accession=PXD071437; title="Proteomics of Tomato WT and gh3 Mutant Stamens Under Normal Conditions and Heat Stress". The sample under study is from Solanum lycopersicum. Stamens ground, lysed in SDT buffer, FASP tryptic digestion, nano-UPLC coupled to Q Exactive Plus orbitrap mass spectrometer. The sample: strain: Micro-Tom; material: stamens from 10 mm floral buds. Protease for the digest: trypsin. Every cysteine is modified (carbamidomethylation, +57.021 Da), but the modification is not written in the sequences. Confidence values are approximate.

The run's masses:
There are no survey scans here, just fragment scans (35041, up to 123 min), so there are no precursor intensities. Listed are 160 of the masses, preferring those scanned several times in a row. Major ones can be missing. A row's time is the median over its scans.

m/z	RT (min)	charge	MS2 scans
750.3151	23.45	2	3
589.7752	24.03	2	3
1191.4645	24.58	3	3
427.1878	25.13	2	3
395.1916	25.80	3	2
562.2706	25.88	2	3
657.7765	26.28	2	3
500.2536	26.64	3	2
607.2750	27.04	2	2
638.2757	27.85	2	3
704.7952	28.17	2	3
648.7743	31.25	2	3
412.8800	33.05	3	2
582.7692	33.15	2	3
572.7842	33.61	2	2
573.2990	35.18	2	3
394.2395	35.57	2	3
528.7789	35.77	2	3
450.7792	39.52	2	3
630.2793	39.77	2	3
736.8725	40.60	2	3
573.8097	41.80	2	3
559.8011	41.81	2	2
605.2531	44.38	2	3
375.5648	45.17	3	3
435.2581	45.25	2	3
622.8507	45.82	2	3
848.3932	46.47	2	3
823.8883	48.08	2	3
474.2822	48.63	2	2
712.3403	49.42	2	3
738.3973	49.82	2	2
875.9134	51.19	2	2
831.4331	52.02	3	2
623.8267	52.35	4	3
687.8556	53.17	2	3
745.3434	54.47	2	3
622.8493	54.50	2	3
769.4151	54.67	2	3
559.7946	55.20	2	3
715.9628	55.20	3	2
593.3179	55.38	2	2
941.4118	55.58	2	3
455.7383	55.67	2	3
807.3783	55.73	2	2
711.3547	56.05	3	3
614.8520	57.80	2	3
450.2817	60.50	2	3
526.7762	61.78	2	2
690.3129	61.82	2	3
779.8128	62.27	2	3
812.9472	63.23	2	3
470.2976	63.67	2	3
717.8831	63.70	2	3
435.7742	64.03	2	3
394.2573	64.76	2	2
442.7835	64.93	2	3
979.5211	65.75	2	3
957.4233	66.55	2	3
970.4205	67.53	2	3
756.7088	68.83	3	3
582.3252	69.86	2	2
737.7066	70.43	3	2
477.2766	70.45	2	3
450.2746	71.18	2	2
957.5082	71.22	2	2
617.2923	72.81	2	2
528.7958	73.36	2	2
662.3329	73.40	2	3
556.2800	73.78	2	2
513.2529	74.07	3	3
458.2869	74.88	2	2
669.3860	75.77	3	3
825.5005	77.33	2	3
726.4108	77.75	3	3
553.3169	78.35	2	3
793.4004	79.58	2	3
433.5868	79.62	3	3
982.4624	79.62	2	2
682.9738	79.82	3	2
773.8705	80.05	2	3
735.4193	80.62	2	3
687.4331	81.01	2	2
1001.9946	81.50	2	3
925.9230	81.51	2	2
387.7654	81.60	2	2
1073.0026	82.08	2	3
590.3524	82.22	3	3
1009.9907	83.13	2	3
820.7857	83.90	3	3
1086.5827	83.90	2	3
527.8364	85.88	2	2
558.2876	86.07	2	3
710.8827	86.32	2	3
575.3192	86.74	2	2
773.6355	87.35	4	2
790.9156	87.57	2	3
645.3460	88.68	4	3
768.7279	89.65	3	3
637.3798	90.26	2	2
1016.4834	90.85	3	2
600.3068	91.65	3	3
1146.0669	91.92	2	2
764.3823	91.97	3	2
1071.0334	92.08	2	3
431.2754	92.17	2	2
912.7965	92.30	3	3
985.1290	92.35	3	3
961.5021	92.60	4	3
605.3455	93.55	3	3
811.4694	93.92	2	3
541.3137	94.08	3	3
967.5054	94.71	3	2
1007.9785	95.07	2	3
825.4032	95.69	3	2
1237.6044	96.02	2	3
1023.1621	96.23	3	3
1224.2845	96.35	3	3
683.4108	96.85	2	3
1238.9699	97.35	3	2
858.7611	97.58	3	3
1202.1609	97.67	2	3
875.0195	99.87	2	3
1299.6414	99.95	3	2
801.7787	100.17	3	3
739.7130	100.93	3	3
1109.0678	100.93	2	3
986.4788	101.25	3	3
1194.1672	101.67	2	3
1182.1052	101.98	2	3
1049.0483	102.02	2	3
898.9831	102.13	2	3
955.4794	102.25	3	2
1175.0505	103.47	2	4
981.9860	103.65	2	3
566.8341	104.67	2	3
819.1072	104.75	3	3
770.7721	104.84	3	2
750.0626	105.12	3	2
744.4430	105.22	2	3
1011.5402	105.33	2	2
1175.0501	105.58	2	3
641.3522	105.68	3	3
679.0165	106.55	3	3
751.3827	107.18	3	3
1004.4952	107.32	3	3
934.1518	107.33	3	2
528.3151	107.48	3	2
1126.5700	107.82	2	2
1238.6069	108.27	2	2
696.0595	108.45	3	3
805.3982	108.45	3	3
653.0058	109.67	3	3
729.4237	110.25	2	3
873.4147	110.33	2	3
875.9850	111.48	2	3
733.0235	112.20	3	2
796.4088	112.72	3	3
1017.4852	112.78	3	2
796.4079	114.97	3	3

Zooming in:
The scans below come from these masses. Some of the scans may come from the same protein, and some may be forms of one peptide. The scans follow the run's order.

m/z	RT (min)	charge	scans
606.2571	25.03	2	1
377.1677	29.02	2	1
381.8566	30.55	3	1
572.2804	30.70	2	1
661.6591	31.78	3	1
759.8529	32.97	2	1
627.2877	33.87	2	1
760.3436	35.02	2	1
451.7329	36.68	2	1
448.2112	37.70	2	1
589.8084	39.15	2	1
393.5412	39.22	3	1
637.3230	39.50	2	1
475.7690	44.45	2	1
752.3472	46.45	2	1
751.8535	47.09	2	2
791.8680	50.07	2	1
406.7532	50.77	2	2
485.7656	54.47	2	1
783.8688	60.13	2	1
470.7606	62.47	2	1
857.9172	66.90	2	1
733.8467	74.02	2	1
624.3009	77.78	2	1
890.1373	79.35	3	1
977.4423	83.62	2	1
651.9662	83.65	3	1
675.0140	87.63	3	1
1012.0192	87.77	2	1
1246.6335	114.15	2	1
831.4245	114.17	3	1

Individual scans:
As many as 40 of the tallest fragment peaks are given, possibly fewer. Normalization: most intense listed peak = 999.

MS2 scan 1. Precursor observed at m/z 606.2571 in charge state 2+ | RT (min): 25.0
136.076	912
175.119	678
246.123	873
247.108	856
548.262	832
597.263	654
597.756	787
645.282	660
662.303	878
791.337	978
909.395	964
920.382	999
Leading candidate: QYEENVCNR
Assignment confidence: almost certain
Close rivals: none
Protein: Uncharacterized protein (LOC101263952, A0A3Q7ILY9)
Assignments: 136.076 [immonium Y], 175.119 [y1], 548.262 [y4], 597.263 [precursor-H2O 2+], 597.756 [precursor-NH3 2+], 645.282 [y5-NH3], 662.303 [y5], 791.337 [y6], 920.382 [y7]

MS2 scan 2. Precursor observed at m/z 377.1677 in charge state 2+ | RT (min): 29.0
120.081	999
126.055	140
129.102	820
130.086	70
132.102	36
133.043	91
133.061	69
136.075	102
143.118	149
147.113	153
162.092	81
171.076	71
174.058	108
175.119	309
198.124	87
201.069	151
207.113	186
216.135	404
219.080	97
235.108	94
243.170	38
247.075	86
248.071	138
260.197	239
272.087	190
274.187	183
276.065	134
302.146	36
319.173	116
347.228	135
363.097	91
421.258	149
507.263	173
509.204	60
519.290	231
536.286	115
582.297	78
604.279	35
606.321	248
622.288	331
Leading candidate: not identified

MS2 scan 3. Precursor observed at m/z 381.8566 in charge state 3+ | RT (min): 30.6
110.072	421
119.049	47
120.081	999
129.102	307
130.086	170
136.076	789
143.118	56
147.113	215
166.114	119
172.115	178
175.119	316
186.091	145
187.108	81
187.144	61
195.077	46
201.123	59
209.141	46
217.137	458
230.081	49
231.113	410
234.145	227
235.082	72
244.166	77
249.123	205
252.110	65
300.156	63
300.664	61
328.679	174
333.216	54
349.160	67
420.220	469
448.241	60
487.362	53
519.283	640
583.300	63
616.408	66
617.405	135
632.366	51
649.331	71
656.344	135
Leading candidate: EFPNHVSTGR
Assignment confidence: highly likely
Close rivals: none
Protein: GDSL esterase/lipase (A0A3Q7J6Z2)
Assignments: 110.072 [immonium H], 120.081 [immonium F], 175.119 [y1], 187.108 [VS internal], 249.123 [a2], 252.110 [NH internal], 328.679 [y6 2+], 349.160 [PNH internal], 420.220 [y4], 519.283 [y5], 656.344 [y6]

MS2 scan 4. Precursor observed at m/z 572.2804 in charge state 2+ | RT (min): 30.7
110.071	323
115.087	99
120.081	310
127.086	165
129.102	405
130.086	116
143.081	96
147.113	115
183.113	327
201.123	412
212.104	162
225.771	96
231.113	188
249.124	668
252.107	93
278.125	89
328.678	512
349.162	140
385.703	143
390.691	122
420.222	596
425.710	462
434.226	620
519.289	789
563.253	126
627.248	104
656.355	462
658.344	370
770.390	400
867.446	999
The same neutral mass as scan 3, in a different charge state and at about the same time. Recurring here: scan 3's y4, y5, y6 and y6 2+.
Leading candidate: EFPNHVSTGR
Assignment confidence: almost certain
Close rivals: none
Protein: GDSL esterase/lipase (A0A3Q7J6Z2)
Assignments: 110.071 [immonium H], 120.081 [immonium F], 212.104 [PN internal], 249.124 [a2], 328.678 [y6 2+], 349.162 [PNH internal], 385.703 [y7 2+], 420.222 [y4], 425.710 [y8-NH3 2+], 434.226 [y8 2+], 519.289 [y5], 656.355 [y6], 770.390 [y7], 867.446 [y8]

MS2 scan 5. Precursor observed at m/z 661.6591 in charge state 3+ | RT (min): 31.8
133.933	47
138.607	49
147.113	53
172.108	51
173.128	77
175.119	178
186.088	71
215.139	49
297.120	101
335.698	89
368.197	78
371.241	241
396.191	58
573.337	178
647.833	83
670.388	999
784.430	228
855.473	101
Leading candidate: QANVNANTNSNANPTTPVR
Assignment confidence: highly likely
Close rivals: none
Protein: HTH La-type RNA-binding domain-containing protein (LOC101244368, A0A3Q7GBM3)
Assignments: 172.108 [a2], 175.119 [y1], 186.088 [AN internal], 297.120 [b3-NH3], 335.698 [y6 2+], 371.241 [y3], 396.191 [b4-NH3], 573.337 [y5], 670.388 [y6], 784.430 [y7], 855.473 [y8]

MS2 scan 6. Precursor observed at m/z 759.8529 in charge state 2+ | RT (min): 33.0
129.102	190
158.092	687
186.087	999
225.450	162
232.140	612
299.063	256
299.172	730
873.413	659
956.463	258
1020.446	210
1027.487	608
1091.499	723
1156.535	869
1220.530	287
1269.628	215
Leading candidate: NAIEAM(ox)NGQNLDGR
Assignment confidence: highly likely
Close rivals: none
Protein: RRM domain-containing protein (A0A3Q7IGQ1)
Assignments: 158.092 [a2], 186.087 [b2], 232.140 [y2], 299.172 [b3], 873.413 [y8], 1020.446 [y9], 1027.487 [y10-CH4SO], 1091.499 [y10], 1156.535 [y11-CH4SO], 1220.530 [y11]

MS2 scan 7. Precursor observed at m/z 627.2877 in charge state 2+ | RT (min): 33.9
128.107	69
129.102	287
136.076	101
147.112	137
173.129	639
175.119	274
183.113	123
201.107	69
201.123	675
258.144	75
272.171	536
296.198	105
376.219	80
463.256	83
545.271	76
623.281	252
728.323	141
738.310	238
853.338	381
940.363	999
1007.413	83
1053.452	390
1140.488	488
Leading candidate: ISLSDDCSTQK
Assignment confidence: almost certain
Close rivals: none
Protein: HTH La-type RNA-binding domain-containing protein (LOC101244368, A0A3Q7GBM3)
Assignments: 129.102 [y1-H2O], 147.112 [y1], 173.129 [a2], 183.113 [b2-H2O], 201.123 [b2], 258.144 [y2-NH3], 296.198 [b3-H2O], 376.219 [y3], 463.256 [y4], 623.281 [y5], 738.310 [y6], 853.338 [y7], 940.363 [y8], 1053.452 [y9], 1140.488 [y10]

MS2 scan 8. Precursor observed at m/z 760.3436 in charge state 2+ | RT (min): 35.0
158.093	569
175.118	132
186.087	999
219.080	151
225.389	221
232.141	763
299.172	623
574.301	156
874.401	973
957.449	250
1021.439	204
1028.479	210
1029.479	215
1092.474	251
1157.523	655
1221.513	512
Compared with scan 6, this peptide measures about 0.98 Da heavier. Shared peaks include that scan's b2, b3 and y2. Shifted by that mass: that scan's y8 to 874.401, y9 to 1021.439, y10 to 1092.474, y11 to 1221.513.
Leading candidate: NAIEAM(ox)N(deam)GQNLDGR
Assignment confidence: more likely than not
Close rivals: NAIEAM(ox)NGQ(deam)NLDGR, less likely; NAIEAM(ox)NGQN(deam)LDGR, less likely
Protein: RRM domain-containing protein (A0A3Q7IGQ1)
Assignments, assuming the first: 158.093 [a2], 175.118 [y1], 186.087 [b2], 219.080 [AM(ox) internal], 232.141 [y2], 299.172 [b3], 574.301 [y5], 874.401 [y8], 1021.439 [y9], 1028.479 [y10-CH4SO], 1029.479 [y10-CH4SO iso1], 1092.474 [y10], 1157.523 [y11-CH4SO], 1221.513 [y11]

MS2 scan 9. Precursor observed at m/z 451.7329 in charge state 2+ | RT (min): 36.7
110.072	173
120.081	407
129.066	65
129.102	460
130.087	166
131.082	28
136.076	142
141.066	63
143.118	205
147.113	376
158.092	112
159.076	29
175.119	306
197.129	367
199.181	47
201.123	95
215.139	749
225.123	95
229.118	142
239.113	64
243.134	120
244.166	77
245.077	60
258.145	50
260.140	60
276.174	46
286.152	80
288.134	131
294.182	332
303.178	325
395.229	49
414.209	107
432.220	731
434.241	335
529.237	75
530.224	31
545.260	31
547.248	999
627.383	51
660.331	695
Leading candidate: ELLDEGAR
Assignment confidence: highly likely
Close rivals: none
Protein: GDSL esterase/lipase (A0A3Q7J6Z2)
Assignments: 129.066 [GA internal], 158.092 [y1-NH3], 175.119 [y1], 201.123 [LD-CO internal], 215.139 [a2], 225.123 [b2-H2O], 229.118 [LD internal], 243.134 [b2], 245.077 [DE internal], 286.152 [y3-NH3], 303.178 [y3], 414.209 [y4-H2O], 432.220 [y4], 529.237 [y5-H2O], 530.224 [y5-NH3], 547.248 [y5], 660.331 [y6]

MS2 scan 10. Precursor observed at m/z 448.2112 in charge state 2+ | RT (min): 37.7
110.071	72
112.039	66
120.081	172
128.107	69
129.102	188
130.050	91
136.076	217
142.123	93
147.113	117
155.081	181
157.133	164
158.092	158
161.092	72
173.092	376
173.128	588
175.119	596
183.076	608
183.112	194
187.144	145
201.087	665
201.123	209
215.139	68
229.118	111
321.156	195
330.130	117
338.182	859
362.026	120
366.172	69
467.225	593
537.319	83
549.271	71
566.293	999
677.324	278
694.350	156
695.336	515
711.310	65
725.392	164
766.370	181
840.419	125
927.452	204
Leading candidate: (ac)-SAEVEYR
Assignment confidence: almost certain
Close rivals: none
Protein: RRM domain-containing protein (A0A3Q7IGQ1)
Assignments: 130.050 [b1], 136.076 [immonium Y], 158.092 [y1-NH3], 173.092 [a2], 175.119 [y1], 183.076 [b2-H2O], 201.087 [b2], 201.123 [EV-CO internal], 229.118 [EV internal], 321.156 [y2-NH3], 330.130 [b3], 338.182 [y2], 467.225 [y3], 549.271 [y4-NH3], 566.293 [y4], 677.324 [y5-H2O], 695.336 [y5], 766.370 [y6]

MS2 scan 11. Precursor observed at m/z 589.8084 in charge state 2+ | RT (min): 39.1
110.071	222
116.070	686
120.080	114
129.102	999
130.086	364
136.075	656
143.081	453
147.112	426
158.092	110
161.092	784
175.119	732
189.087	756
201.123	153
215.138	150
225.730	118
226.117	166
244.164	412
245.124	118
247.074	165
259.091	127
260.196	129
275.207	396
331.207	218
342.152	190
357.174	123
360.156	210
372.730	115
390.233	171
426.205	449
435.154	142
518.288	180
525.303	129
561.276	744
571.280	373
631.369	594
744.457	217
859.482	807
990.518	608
Leading candidate: STMDIIQDKK
Assignment confidence: almost certain
Close rivals: none
Protein: GDSL esterase/lipase (A0A3Q7J6Z2)
Assignments: 129.102 [y1-H2O], 130.086 [y1-NH3], 147.112 [y1], 161.092 [a2], 189.087 [b2], 247.074 [MD internal], 275.207 [y2], 357.174 [IQD internal], 360.156 [MDI internal], 372.730 [y6 2+], 390.233 [y3], 435.154 [b4], 518.288 [y4], 631.369 [y5], 744.457 [y6], 859.482 [y7], 990.518 [y8]

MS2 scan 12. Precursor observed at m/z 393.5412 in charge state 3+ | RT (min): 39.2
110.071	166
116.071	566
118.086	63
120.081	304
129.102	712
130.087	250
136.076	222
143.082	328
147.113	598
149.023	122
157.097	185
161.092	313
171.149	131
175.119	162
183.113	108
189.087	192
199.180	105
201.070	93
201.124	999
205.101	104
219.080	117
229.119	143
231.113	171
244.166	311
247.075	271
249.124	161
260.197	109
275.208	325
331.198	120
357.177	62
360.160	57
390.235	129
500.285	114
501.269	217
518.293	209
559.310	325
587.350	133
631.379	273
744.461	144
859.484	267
Same neutral mass as scan 11, in a different charge state and at about the same time. The peaks in common include that scan's b2, y1, y2, y3, y4, y5, y6 and y7.
Leading candidate: STMDIIQDKK
Assignment confidence: almost certain
Close rivals: none
Protein: GDSL esterase/lipase (A0A3Q7J6Z2)
Assignments: 129.102 [y1-H2O], 130.087 [y1-NH3], 147.113 [y1], 161.092 [a2], 189.087 [b2], 275.208 [y2], 357.177 [IQD internal], 360.160 [MDI internal], 390.235 [y3], 500.285 [y4-H2O], 501.269 [y4-NH3], 518.293 [y4], 631.379 [y5], 744.461 [y6], 859.484 [y7]

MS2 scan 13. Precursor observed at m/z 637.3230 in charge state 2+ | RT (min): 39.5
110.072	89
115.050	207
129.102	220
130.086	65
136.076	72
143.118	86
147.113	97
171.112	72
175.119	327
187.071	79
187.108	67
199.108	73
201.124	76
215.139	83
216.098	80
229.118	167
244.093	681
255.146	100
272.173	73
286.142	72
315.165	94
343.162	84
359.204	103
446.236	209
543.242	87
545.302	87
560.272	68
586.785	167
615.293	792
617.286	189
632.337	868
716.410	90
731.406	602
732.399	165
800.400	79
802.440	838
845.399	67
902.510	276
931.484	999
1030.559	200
Leading candidate: GGEVEAVSVSSPR
Assignment confidence: almost certain
Close rivals: none
Protein: HTH La-type RNA-binding domain-containing protein (LOC101244368, A0A3Q7GBM3)
Assignments: 115.050 [b2], 143.118 [AV-CO internal], 171.112 [AV internal], 175.119 [y1], 187.071 [GE internal], 187.108 [VS internal], 201.124 [EV-CO internal], 216.098 [a3], 229.118 [EV internal], 244.093 [b3], 255.146 [y2-NH3], 272.173 [y2], 286.142 [GEV internal], 315.165 [a4], 343.162 [b4], 359.204 [y3], 446.236 [y4], 543.242 [b6], 545.302 [y5], 632.337 [y6], 731.406 [y7], 802.440 [y8], 931.484 [y9], 1030.559 [y10]

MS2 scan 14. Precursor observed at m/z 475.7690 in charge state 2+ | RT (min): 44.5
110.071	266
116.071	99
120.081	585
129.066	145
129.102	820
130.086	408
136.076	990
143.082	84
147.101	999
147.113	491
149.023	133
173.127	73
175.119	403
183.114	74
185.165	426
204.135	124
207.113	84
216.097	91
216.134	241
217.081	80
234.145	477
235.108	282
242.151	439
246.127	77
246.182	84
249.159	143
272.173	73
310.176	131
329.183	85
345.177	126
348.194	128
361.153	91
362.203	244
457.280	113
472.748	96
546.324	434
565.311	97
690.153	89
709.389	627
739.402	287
Leading candidate: GAIYALQSK
Assignment confidence: almost certain
Close rivals: none
Protein: Galacturonokinase (A0A3Q7I1S8)
Assignments: 129.066 [b2], 129.102 [y1-H2O], 130.086 [y1-NH3], 136.076 [immonium Y], 147.113 [y1], 207.113 [YA-CO internal], 216.097 [QS internal], 216.134 [y2-H2O], 234.145 [y2], 235.108 [YA internal], 242.151 [b3], 329.183 [LQS internal], 345.177 [y3-NH3], 348.194 [AIY internal], 362.203 [y3], 457.280 [y4-H2O], 546.324 [y5], 709.389 [y6]

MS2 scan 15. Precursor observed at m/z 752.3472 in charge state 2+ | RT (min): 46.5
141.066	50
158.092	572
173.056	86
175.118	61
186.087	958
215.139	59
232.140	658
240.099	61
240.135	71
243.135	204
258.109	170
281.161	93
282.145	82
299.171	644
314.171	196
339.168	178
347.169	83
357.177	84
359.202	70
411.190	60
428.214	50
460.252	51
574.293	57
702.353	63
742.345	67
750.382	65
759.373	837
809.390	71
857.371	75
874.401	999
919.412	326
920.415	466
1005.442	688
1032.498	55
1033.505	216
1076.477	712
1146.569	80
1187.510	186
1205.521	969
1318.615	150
Relative to scan 6, the neutral mass is about 15.01 Da lighter. Recurring here: scan 6's b2, b3 and y2. Moved by the same mass: that scan's y9 to 1005.442, y10 to 1076.477, y11 to 1205.521.
Leading candidate: NAIEAMN(deam)GQNLDGR
Assignment confidence: almost certain
Close rivals: none
Protein: RRM domain-containing protein (A0A3Q7IGQ1)
Assignments: 158.092 [a2], 173.056 [N(deam)G internal], 175.118 [y1], 186.087 [b2], 215.139 [IE-CO internal], 232.140 [y2], 243.135 [IE internal], 281.161 [b3-H2O], 282.145 [b3-NH3], 299.171 [b3], 314.171 [AIE internal], 347.169 [y3], 411.190 [b4-NH3], 428.214 [b4], 460.252 [y4], 574.293 [y5], 702.353 [y6], 742.345 [y7-NH3], 759.373 [y7], 857.371 [y8-NH3], 874.401 [y8], 1005.442 [y9], 1076.477 [y10], 1187.510 [y11-H2O], 1205.521 [y11], 1318.615 [y12]

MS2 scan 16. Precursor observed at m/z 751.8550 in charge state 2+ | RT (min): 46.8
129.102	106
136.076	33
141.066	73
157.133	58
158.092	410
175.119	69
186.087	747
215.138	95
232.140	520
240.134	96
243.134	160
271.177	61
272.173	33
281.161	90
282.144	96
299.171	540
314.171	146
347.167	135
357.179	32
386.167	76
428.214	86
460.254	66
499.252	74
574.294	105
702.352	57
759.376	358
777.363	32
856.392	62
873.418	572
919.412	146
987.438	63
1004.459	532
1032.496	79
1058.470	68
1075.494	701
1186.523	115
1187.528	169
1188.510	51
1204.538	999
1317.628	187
Relative to scan 15, this peptide measures about 0.98 Da lighter. Recurring here: that scan's b4, y1, y2, y3, y4, y5, y6 and y7. Shifted by that mass: scan 15's y8 to 873.418, y9 to 1004.459, y10 to 1075.494, y11 to 1204.538, y12 to 1317.628.
Leading candidate: NAIEAMNGQNLDGR
Assignment confidence: almost certain
Close rivals: none
Protein: RRM domain-containing protein (A0A3Q7IGQ1)
Assignments: 158.092 [a2], 175.119 [y1], 186.087 [b2], 215.138 [IE-CO internal], 232.140 [y2], 243.134 [IE internal], 271.177 [a3], 281.161 [b3-H2O], 282.144 [b3-NH3], 299.171 [b3], 314.171 [AIE internal], 347.167 [y3], 428.214 [b4], 460.254 [y4], 499.252 [b5], 574.294 [y5], 702.352 [y6], 759.376 [y7], 856.392 [y8-NH3], 873.418 [y8], 987.438 [y9-NH3], 1004.459 [y9], 1058.470 [y10-NH3], 1075.494 [y10], 1186.523 [y11-H2O], 1187.528 [y11-H2O iso1], 1204.538 [y11], 1317.628 [y12]

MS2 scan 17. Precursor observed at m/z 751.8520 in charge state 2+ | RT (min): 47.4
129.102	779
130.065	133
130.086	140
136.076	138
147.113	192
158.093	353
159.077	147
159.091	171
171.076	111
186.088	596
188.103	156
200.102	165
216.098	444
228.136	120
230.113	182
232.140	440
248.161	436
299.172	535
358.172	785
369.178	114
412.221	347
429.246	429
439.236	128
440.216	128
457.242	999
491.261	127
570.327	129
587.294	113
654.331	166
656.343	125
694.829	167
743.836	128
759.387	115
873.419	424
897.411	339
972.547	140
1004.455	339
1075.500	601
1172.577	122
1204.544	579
The same precursor as scan 16. Shared peaks include scan 16's b2, b3, y2, y7, y8, y9, y10 and y11.
Leading candidate: NAIEAMNGQNLDGR
Assignment confidence: almost certain
Close rivals: none
Protein: RRM domain-containing protein (A0A3Q7IGQ1)
Assignments: 158.093 [a2], 186.088 [b2], 232.140 [y2], 299.172 [b3], 694.829 [y13 2+], 759.387 [y7], 873.419 [y8], 1004.455 [y9], 1075.500 [y10], 1204.544 [y11]

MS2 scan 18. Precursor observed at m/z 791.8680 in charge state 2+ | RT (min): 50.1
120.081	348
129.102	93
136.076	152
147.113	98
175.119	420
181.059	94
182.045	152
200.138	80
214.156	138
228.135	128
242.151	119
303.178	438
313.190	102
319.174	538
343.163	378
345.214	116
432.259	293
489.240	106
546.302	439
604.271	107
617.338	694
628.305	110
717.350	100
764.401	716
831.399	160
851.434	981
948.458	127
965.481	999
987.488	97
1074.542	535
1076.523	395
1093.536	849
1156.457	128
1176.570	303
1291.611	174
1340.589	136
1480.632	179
Leading candidate: LNDM(ox)QNSFANLGSR
Assignment confidence: almost certain
Close rivals: none
Protein: GDSL esterase/lipase (A0A3Q7J6Z2)
Assignments: 120.081 [immonium F], 175.119 [y1], 200.138 [a2], 228.135 [b2], 319.174 [y3], 343.163 [b3], 432.259 [y4], 546.302 [y5], 617.338 [y6], 764.401 [y7], 851.434 [y8], 948.458 [y9-NH3], 965.481 [y9], 1076.523 [y10-NH3], 1093.536 [y10], 1291.611 [y12-CH4SO]

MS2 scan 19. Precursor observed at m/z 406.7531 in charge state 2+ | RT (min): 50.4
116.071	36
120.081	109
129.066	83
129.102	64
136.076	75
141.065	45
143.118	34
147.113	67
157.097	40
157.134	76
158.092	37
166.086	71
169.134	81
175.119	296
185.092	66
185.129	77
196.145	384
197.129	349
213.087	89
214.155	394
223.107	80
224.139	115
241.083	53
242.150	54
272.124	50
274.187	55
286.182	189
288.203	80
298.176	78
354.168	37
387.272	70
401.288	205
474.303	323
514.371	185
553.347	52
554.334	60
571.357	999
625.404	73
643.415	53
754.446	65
Leading candidate: QLPSIVR
Assignment confidence: almost certain
Close rivals: none
Protein: Ribosomal protein L15 (A0A3Q7HRU2)
Assignments: 157.097 [PS-CO internal], 158.092 [y1-NH3], 175.119 [y1], 185.092 [PS internal], 214.155 [a2], 224.139 [b2-H2O], 242.150 [b2], 274.187 [y2], 286.182 [y5 2+], 298.176 [LPS internal], 387.272 [y3], 474.303 [y4], 553.347 [y5-H2O], 554.334 [y5-NH3], 571.357 [y5]

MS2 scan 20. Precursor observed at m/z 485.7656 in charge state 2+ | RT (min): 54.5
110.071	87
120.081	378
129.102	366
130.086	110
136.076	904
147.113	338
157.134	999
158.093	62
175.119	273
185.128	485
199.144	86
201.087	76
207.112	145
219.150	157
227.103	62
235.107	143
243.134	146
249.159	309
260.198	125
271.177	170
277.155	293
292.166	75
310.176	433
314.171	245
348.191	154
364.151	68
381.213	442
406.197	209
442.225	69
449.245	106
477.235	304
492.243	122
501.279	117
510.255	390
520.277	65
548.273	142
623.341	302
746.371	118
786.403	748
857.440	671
Leading candidate: IAYLEAYK
Assignment confidence: almost certain
Close rivals: none
Protein: GDSL esterase/lipase (A0A3Q7J6Z2)
Assignments: 129.102 [y1-H2O], 130.086 [y1-NH3], 136.076 [immonium Y], 147.113 [y1], 157.134 [a2], 185.128 [b2], 201.087 [EA internal], 207.112 [AY-CO internal], 235.107 [AY internal], 243.134 [LE internal], 249.159 [YL-CO internal], 277.155 [YL internal], 292.166 [y2-H2O], 310.176 [y2], 314.171 [LEA internal], 348.191 [b3], 364.151 [EAY internal], 381.213 [y3], 406.197 [YLE internal], 477.235 [AYLE internal], 492.243 [y4-H2O], 510.255 [y4], 623.341 [y5], 786.403 [y6], 857.440 [y7]

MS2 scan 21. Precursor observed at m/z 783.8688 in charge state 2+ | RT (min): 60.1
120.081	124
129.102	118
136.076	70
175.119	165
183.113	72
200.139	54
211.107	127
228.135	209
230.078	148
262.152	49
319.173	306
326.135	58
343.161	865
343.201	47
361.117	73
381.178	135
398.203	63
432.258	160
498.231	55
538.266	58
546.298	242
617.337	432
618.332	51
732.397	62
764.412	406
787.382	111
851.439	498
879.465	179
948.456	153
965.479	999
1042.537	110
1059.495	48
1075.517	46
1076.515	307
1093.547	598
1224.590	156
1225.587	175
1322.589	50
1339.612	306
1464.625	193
Relative to scan 18, this peptide measures about 16.00 Da lighter. The peaks in common include that scan's y3, y4, y5, y6, y7, y8, y9 and y10.
Leading candidate: LNDMQNSFANLGSR
Assignment confidence: almost certain
Close rivals: none
Protein: GDSL esterase/lipase (A0A3Q7J6Z2)
Assignments: 120.081 [immonium F], 175.119 [y1], 200.139 [a2], 211.107 [b2-NH3], 228.135 [b2], 230.078 [ND internal], 262.152 [y2], 319.173 [y3], 326.135 [b3-NH3], 343.161 [b3], 361.117 [NDM internal], 432.258 [y4], 538.266 [y10-H2O 2+], 546.298 [y5], 617.337 [y6], 764.412 [y7], 851.439 [y8], 948.456 [y9-NH3], 965.479 [y9], 1075.517 [y10-H2O], 1076.515 [y10-NH3], 1093.547 [y10], 1224.590 [y11], 1225.587 [y11 iso1], 1322.589 [y12-NH3], 1339.612 [y12]

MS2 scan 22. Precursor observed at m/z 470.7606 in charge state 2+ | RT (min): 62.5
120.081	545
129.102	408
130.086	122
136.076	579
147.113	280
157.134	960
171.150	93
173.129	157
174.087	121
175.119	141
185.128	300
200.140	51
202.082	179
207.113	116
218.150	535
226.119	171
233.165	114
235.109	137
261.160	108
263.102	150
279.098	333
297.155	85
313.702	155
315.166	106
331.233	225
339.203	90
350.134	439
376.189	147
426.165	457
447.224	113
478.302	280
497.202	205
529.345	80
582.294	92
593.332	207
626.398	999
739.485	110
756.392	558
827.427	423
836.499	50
Leading candidate: LAYDFIAK
Assignment confidence: almost certain
Close rivals: none
Protein: GDSL esterase/lipase (A0A3Q7J6Z2)
Assignments: 120.081 [immonium F], 129.102 [y1-H2O], 130.086 [y1-NH3], 136.076 [immonium Y], 147.113 [y1], 157.134 [a2], 185.128 [b2], 200.140 [y2-H2O], 207.113 [AY-CO internal], 218.150 [y2], 233.165 [FI-CO internal], 235.109 [AY internal], 261.160 [FI internal], 263.102 [DF internal], 279.098 [YD internal], 331.233 [y3], 350.134 [AYD internal], 376.189 [DFI internal], 426.165 [YDF internal], 447.224 [DFIA internal], 478.302 [y4], 497.202 [AYDF internal], 593.332 [y5], 756.392 [y6], 827.427 [y7]
Probably co-isolated: NSLPQLLR/2 at m/z 470.78, with 175.119 [y1], 202.082 [b2], 315.166 [b3], 529.345 [y4], 626.398 [y5], 739.485 [y6]

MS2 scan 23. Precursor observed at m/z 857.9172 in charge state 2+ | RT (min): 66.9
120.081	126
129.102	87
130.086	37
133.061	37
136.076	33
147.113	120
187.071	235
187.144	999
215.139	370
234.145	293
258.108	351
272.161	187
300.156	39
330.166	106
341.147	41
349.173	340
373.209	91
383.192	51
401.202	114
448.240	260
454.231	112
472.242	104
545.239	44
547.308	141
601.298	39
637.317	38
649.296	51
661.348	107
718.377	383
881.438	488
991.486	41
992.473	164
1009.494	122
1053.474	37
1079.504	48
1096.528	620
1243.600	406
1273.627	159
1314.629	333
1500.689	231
Leading candidate: TLGEAFSQYGNVVDSK
Assignment confidence: almost certain
Close rivals: none
Protein: RRM domain-containing protein (A0A3Q7IGQ1)
Assignments: 120.081 [immonium F], 129.102 [y1-H2O], 130.086 [y1-NH3], 136.076 [immonium Y], 147.113 [y1], 187.071 [GE internal], 187.144 [a2], 215.139 [b2], 234.145 [y2], 258.108 [GEA internal], 272.161 [b3], 300.156 [LGE internal], 349.173 [y3], 373.209 [a4], 383.192 [b4-H2O], 401.202 [b4], 448.240 [y4], 454.231 [b5-H2O], 472.242 [b5], 547.308 [y5], 601.298 [b6-H2O], 661.348 [y6], 718.377 [y7], 881.438 [y8], 991.486 [y9-H2O], 992.473 [y9-NH3], 1009.494 [y9], 1079.504 [y10-NH3], 1096.528 [y10], 1243.600 [y11], 1314.629 [y12], 1500.689 [y14]

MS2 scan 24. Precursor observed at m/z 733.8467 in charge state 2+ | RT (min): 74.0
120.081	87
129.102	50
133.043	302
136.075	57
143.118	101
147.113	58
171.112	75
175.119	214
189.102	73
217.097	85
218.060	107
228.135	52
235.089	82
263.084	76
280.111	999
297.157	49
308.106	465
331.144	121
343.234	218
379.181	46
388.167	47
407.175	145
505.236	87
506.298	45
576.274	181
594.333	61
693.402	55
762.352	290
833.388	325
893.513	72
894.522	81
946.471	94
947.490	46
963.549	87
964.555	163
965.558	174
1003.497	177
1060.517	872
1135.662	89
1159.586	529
Leading candidate: CFVGGLAWATNDR
Assignment confidence: almost certain
Close rivals: none
Protein: RRM domain-containing protein (A0A3Q7IGQ1)
Assignments: 120.081 [immonium F], 133.043 [a1], 175.119 [y1], 228.135 [GGL internal], 280.111 [a2], 308.106 [b2], 379.181 [a3], 407.175 [b3], 505.236 [y4], 576.274 [y5], 762.352 [y6], 833.388 [y7], 946.471 [y8], 1003.497 [y9], 1060.517 [y10], 1159.586 [y11]
Probably co-isolated: GLCGIATVVSYPVK/2 at m/z 732.40, with 147.113 [y1], 171.112 [b2], 331.144 [b3], 343.234 [y3], 388.167 [b4], 506.298 [y4], 963.549 [y9]

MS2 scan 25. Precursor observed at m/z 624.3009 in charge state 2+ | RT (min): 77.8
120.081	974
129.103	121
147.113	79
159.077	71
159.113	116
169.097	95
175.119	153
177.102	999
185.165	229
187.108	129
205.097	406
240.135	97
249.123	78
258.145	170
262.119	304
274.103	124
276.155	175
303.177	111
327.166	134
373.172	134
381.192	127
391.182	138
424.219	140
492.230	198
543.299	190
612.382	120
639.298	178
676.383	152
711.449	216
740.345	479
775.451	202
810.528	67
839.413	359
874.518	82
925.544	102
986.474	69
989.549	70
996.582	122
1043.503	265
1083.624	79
Leading candidate: GFGFVTFTDEK
Assignment confidence: almost certain
Close rivals: none
Protein: RRM domain-containing protein (A0A3Q7IGQ1)
Assignments: 120.081 [immonium F], 129.103 [y1-H2O], 147.113 [y1], 177.102 [a2], 205.097 [b2], 249.123 [TF internal], 258.145 [y2-H2O], 262.119 [b3], 276.155 [y2], 373.172 [y3-H2O], 391.182 [y3], 492.230 [y4], 639.298 [y5], 740.345 [y6], 839.413 [y7], 986.474 [y8], 1043.503 [y9]
Probably co-isolated: VSADVVQM(ox)LLR/2 at m/z 623.85, with 175.119 [y1], 187.108 [b2], 676.383 [y5], 775.451 [y6], 874.518 [y7], 989.549 [y8]

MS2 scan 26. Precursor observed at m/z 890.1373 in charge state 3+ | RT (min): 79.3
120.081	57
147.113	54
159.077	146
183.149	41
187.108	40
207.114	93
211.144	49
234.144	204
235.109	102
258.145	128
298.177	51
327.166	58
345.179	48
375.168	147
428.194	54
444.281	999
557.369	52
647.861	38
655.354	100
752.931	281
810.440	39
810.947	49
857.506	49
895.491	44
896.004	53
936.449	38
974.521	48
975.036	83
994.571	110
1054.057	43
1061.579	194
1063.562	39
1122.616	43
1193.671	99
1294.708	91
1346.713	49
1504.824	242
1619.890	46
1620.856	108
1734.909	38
Leading candidate: TGVSFASAGTGIDPLTAQHSNVIPLSK
Assignment confidence: almost certain
Close rivals: none
Protein: GDSL esterase/lipase (A0A3Q7J6Z2)
Assignments: 120.081 [immonium F], 147.113 [y1], 159.077 [b2], 183.149 [PL-CO internal], 187.108 [VS internal], 207.114 [SF-CO internal], 211.144 [PL internal], 234.144 [y2], 235.109 [SF internal], 258.145 [b3], 298.177 [PLS internal], 327.166 [b4-H2O], 345.179 [b4], 444.281 [y4], 557.369 [y5], 647.861 [y12 2+], 752.931 [y14 2+], 810.440 [y15 2+], 810.947 [y15 2+ iso1], 857.506 [y8], 895.491 [y17 2+], 936.449 [b11], 974.521 [y19 2+], 994.571 [y9], 1122.616 [y10], 1193.671 [y11], 1294.708 [y12], 1504.824 [y14], 1619.890 [y15]

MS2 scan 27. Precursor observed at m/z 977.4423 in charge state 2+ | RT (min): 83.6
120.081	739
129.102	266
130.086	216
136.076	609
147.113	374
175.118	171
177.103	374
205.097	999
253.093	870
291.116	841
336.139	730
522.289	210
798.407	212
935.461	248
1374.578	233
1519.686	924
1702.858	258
Leading candidate: GFMVGSYYNHFEEFVK
Assignment confidence: highly likely
Close rivals: none
Protein: Enoyl reductase (ER) domain-containing protein (LOC101244392, A0A3Q7HD58)
Assignments: 120.081 [immonium F], 129.102 [y1-H2O], 130.086 [y1-NH3], 136.076 [immonium Y], 147.113 [y1], 177.103 [a2], 205.097 [b2], 336.139 [b3], 522.289 [y4], 798.407 [y6], 935.461 [y7], 1519.686 [y12]

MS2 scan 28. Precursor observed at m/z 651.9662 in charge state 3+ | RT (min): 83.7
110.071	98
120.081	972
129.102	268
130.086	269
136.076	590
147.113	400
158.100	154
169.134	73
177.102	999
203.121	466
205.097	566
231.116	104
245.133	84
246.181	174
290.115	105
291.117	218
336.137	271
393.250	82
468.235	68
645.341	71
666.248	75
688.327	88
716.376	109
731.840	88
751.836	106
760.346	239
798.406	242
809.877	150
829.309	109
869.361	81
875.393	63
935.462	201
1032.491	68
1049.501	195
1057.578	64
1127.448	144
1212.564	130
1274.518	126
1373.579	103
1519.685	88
Same neutral mass as scan 27, in a different charge state and at about the same time. The peaks in common include scan 27's b2, b3, y1, y6, y7 and y12.
Leading candidate: GFMVGSYYNHFEEFVK
Assignment confidence: almost certain
Close rivals: none
Protein: Enoyl reductase (ER) domain-containing protein (LOC101244392, A0A3Q7HD58)
Assignments: 110.071 [immonium H], 120.081 [immonium F], 129.102 [y1-H2O], 130.086 [y1-NH3], 136.076 [immonium Y], 147.113 [y1], 177.102 [a2], 203.121 [MV-CO internal], 205.097 [b2], 231.116 [MV internal], 246.181 [y2], 336.137 [b3], 393.250 [y3], 468.235 [y7 2+], 731.840 [y11 2+], 751.836 [y12-NH3 2+], 760.346 [y12 2+], 798.406 [y6], 809.877 [y13 2+], 875.393 [y14 2+], 935.462 [y7], 1049.501 [y8], 1212.564 [y9], 1519.685 [y12]

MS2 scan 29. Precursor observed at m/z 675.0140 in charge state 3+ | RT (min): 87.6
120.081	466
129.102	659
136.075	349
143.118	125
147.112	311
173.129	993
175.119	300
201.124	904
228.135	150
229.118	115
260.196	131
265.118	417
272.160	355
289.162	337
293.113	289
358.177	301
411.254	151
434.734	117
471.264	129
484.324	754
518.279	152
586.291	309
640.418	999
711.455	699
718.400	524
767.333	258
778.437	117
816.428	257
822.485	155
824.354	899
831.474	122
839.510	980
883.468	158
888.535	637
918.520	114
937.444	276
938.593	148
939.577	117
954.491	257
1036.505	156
Leading candidate: EYVPPYLDQSLSIEELK
Assignment confidence: almost certain
Close rivals: none
Protein: GDSL esterase/lipase (A0A3Q7J6Z2)
Assignments: 129.102 [y1-H2O], 136.075 [immonium Y], 147.112 [y1], 260.196 [y2], 265.118 [a2], 293.113 [b2], 358.177 [PPY internal], 518.279 [y4], 586.291 [b5], 718.400 [y6], 816.428 [y14 2+], 831.474 [y7], 918.520 [y8]
Probably co-isolated: TVAITDQATALVQAGVPVIR/3 at m/z 675.06, with 175.119 [y1], 201.124 [b2], 272.160 [b3], 484.324 [y4], 711.455 [y7], 839.510 [y8]

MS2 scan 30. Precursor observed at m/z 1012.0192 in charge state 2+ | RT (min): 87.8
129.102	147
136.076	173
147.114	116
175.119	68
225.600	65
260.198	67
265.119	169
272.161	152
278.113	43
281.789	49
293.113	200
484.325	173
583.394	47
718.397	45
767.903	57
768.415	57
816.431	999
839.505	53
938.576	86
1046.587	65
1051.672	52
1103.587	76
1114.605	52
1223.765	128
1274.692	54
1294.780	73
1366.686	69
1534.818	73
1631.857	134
Same neutral mass as scan 29, at another charge and at about the same time. The peaks in common include that scan's b2, y1, y2, y6 and y14 2+.
Leading candidate: EYVPPYLDQSLSIEELK
Assignment confidence: almost certain
Close rivals: none
Protein: GDSL esterase/lipase (A0A3Q7J6Z2)
Assignments: 129.102 [y1-H2O], 136.076 [immonium Y], 147.114 [y1], 260.198 [y2], 265.119 [a2], 293.113 [b2], 718.397 [y6], 767.903 [y13 2+], 816.431 [y14 2+], 1046.587 [y9], 1274.692 [y11], 1534.818 [y13], 1631.857 [y14]

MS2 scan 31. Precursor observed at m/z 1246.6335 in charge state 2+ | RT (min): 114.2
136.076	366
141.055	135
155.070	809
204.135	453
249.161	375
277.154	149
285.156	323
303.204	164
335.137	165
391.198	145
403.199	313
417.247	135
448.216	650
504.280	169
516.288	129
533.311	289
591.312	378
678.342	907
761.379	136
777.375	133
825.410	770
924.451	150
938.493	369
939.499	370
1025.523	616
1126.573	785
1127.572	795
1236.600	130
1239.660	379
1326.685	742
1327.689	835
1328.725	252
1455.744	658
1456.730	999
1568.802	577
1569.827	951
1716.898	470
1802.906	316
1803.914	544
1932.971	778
Leading candidate: IYNGIESFLESLTSLFSSSNVGK
Assignment confidence: almost certain
Close rivals: none
Protein: Enoyl reductase (ER) domain-containing protein (LOC101244392, A0A3Q7HD58)
Assignments: 136.076 [immonium Y], 204.135 [y2], 249.161 [a2], 277.154 [b2], 285.156 [NGI internal], 303.204 [y3], 335.137 [YNG internal], 391.198 [b3], 417.247 [y4], 448.216 [b4], 504.280 [y5], 591.312 [y6], 678.342 [y7], 777.375 [b7], 825.410 [y8], 924.451 [b8], 938.493 [y9], 939.499 [y9 iso1], 1025.523 [y10], 1126.573 [y11], 1127.572 [y11 iso1], 1236.600 [b11-NH3], 1239.660 [y12], 1326.685 [y13], 1327.689 [y13 iso1], 1455.744 [y14], 1568.802 [y15], 1802.906 [y17], 1803.914 [y17 iso1]

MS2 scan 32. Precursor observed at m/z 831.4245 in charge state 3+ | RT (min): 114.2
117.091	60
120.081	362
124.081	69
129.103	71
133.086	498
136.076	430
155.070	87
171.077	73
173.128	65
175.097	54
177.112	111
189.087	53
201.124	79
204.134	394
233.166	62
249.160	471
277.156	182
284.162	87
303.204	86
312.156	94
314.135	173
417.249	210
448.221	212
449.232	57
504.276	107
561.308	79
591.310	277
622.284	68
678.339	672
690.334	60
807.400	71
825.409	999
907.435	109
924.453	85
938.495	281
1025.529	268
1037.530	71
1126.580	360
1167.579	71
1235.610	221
The same neutral mass as scan 31, at another charge and at about the same time. The peaks in common include scan 31's y4, y5, y6, y7, y8, y9, y10 and y11.
Leading candidate: IYNGIESFLESLTSLFSSSNVGK
Assignment confidence: almost certain
Close rivals: none
Protein: Enoyl reductase (ER) domain-containing protein (LOC101244392, A0A3Q7HD58)
Assignments: 120.081 [immonium F], 129.103 [y1-H2O], 136.076 [immonium Y], 171.077 [TS-H2O internal], 173.128 [SL-CO internal], 189.087 [TS internal], 201.124 [SL internal], 204.134 [y2], 249.160 [a2], 277.156 [b2], 303.204 [y3], 417.249 [y4], 448.221 [b4], 504.276 [y5], 561.308 [b5], 591.310 [y6], 678.339 [y7], 690.334 [b6], 807.400 [y8-H2O], 825.409 [y8], 907.435 [b8-NH3], 924.453 [b8], 938.495 [y9], 1025.529 [y10], 1037.530 [b9], 1126.580 [y11], 1235.610 [b11-H2O]

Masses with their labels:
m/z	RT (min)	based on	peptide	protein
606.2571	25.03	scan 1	QYEENVCNR	Uncharacterized protein (A0A3Q7ILY9)
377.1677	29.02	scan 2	unknown	-
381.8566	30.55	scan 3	EFPNHVSTGR	GDSL esterase/lipase (A0A3Q7J6Z2)
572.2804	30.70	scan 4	EFPNHVSTGR	GDSL esterase/lipase (A0A3Q7J6Z2)
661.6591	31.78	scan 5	QANVNANTNSNANPTTPVR	HTH La-type RNA-binding domain-containing protein (A0A3Q7GBM3)
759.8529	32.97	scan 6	NAIEAM(ox)NGQNLDGR	RRM domain-containing protein (A0A3Q7IGQ1)
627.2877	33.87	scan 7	ISLSDDCSTQK	HTH La-type RNA-binding domain-containing protein (A0A3Q7GBM3)
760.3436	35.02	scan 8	NAIEAM(ox)N(deam)GQNLDGR (site uncertain)	RRM domain-containing protein (A0A3Q7IGQ1)
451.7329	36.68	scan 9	ELLDEGAR	GDSL esterase/lipase (A0A3Q7J6Z2)
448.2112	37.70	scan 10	(ac)-SAEVEYR	RRM domain-containing protein (A0A3Q7IGQ1)
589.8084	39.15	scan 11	STMDIIQDKK	GDSL esterase/lipase (A0A3Q7J6Z2)
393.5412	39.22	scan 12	STMDIIQDKK	GDSL esterase/lipase (A0A3Q7J6Z2)
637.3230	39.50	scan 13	GGEVEAVSVSSPR	HTH La-type RNA-binding domain-containing protein (A0A3Q7GBM3)
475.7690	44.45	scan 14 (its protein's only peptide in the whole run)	GAIYALQSK	Galacturonokinase (A0A3Q7I1S8) (rests on one peptide)
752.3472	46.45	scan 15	NAIEAMN(deam)GQNLDGR	RRM domain-containing protein (A0A3Q7IGQ1)
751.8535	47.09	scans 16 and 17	NAIEAMNGQNLDGR	RRM domain-containing protein (A0A3Q7IGQ1)
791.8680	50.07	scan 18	LNDM(ox)QNSFANLGSR	GDSL esterase/lipase (A0A3Q7J6Z2)
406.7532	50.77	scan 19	QLPSIVR	Ribosomal protein L15 (A0A3Q7HRU2)
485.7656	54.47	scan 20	IAYLEAYK	GDSL esterase/lipase (A0A3Q7J6Z2)
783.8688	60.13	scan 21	LNDMQNSFANLGSR	GDSL esterase/lipase (A0A3Q7J6Z2)
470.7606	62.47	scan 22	LAYDFIAK	GDSL esterase/lipase (A0A3Q7J6Z2)
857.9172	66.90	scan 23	TLGEAFSQYGNVVDSK	RRM domain-containing protein (A0A3Q7IGQ1)
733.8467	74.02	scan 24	CFVGGLAWATNDR	RRM domain-containing protein (A0A3Q7IGQ1)
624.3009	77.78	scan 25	GFGFVTFTDEK	RRM domain-containing protein (A0A3Q7IGQ1)
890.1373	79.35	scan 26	TGVSFASAGTGIDPLTAQHSNVIPLSK	GDSL esterase/lipase (A0A3Q7J6Z2)
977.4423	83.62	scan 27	GFMVGSYYNHFEEFVK	Enoyl reductase (ER) domain-containing protein (A0A3Q7HD58)
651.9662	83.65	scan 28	GFMVGSYYNHFEEFVK	Enoyl reductase (ER) domain-containing protein (A0A3Q7HD58)
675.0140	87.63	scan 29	EYVPPYLDQSLSIEELK	GDSL esterase/lipase (A0A3Q7J6Z2)
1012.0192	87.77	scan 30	EYVPPYLDQSLSIEELK	GDSL esterase/lipase (A0A3Q7J6Z2)
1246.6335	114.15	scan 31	IYNGIESFLESLTSLFSSSNVGK	Enoyl reductase (ER) domain-containing protein (A0A3Q7HD58)
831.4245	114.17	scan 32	IYNGIESFLESLTSLFSSSNVGK	Enoyl reductase (ER) domain-containing protein (A0A3Q7HD58)

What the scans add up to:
- Scans 3, 4, 9, 11, 12, 18, 20, 21, 22, 26, 29 and 30: 8 peptides of GDSL esterase/lipase (A0A3Q7J6Z2). These scans cover residues 359-368, 374-381, 387-430, 502-509 and 558-589 of its 909 residues.
- Scans 5, 7 and 13: 3 peptides of HTH La-type RNA-binding domain-containing protein (LOC101244368, A0A3Q7GBM3). These scans cover residues 55-67, 83-93 and 183-201 of its 559 residues.
- Scans 6, 8, 10, 15, 16, 17, 23, 24 and 25: 5 peptides of RRM domain-containing protein (A0A3Q7IGQ1). These scans cover residues 2-37, 49-59 and 63-76 of its 96 residues.
- Scans 27, 28, 31 and 32: 2 peptides of Enoyl reductase (ER) domain-containing protein (LOC101244392, A0A3Q7HD58). These scans cover residues 283-298 and 315-337 of its 344 residues.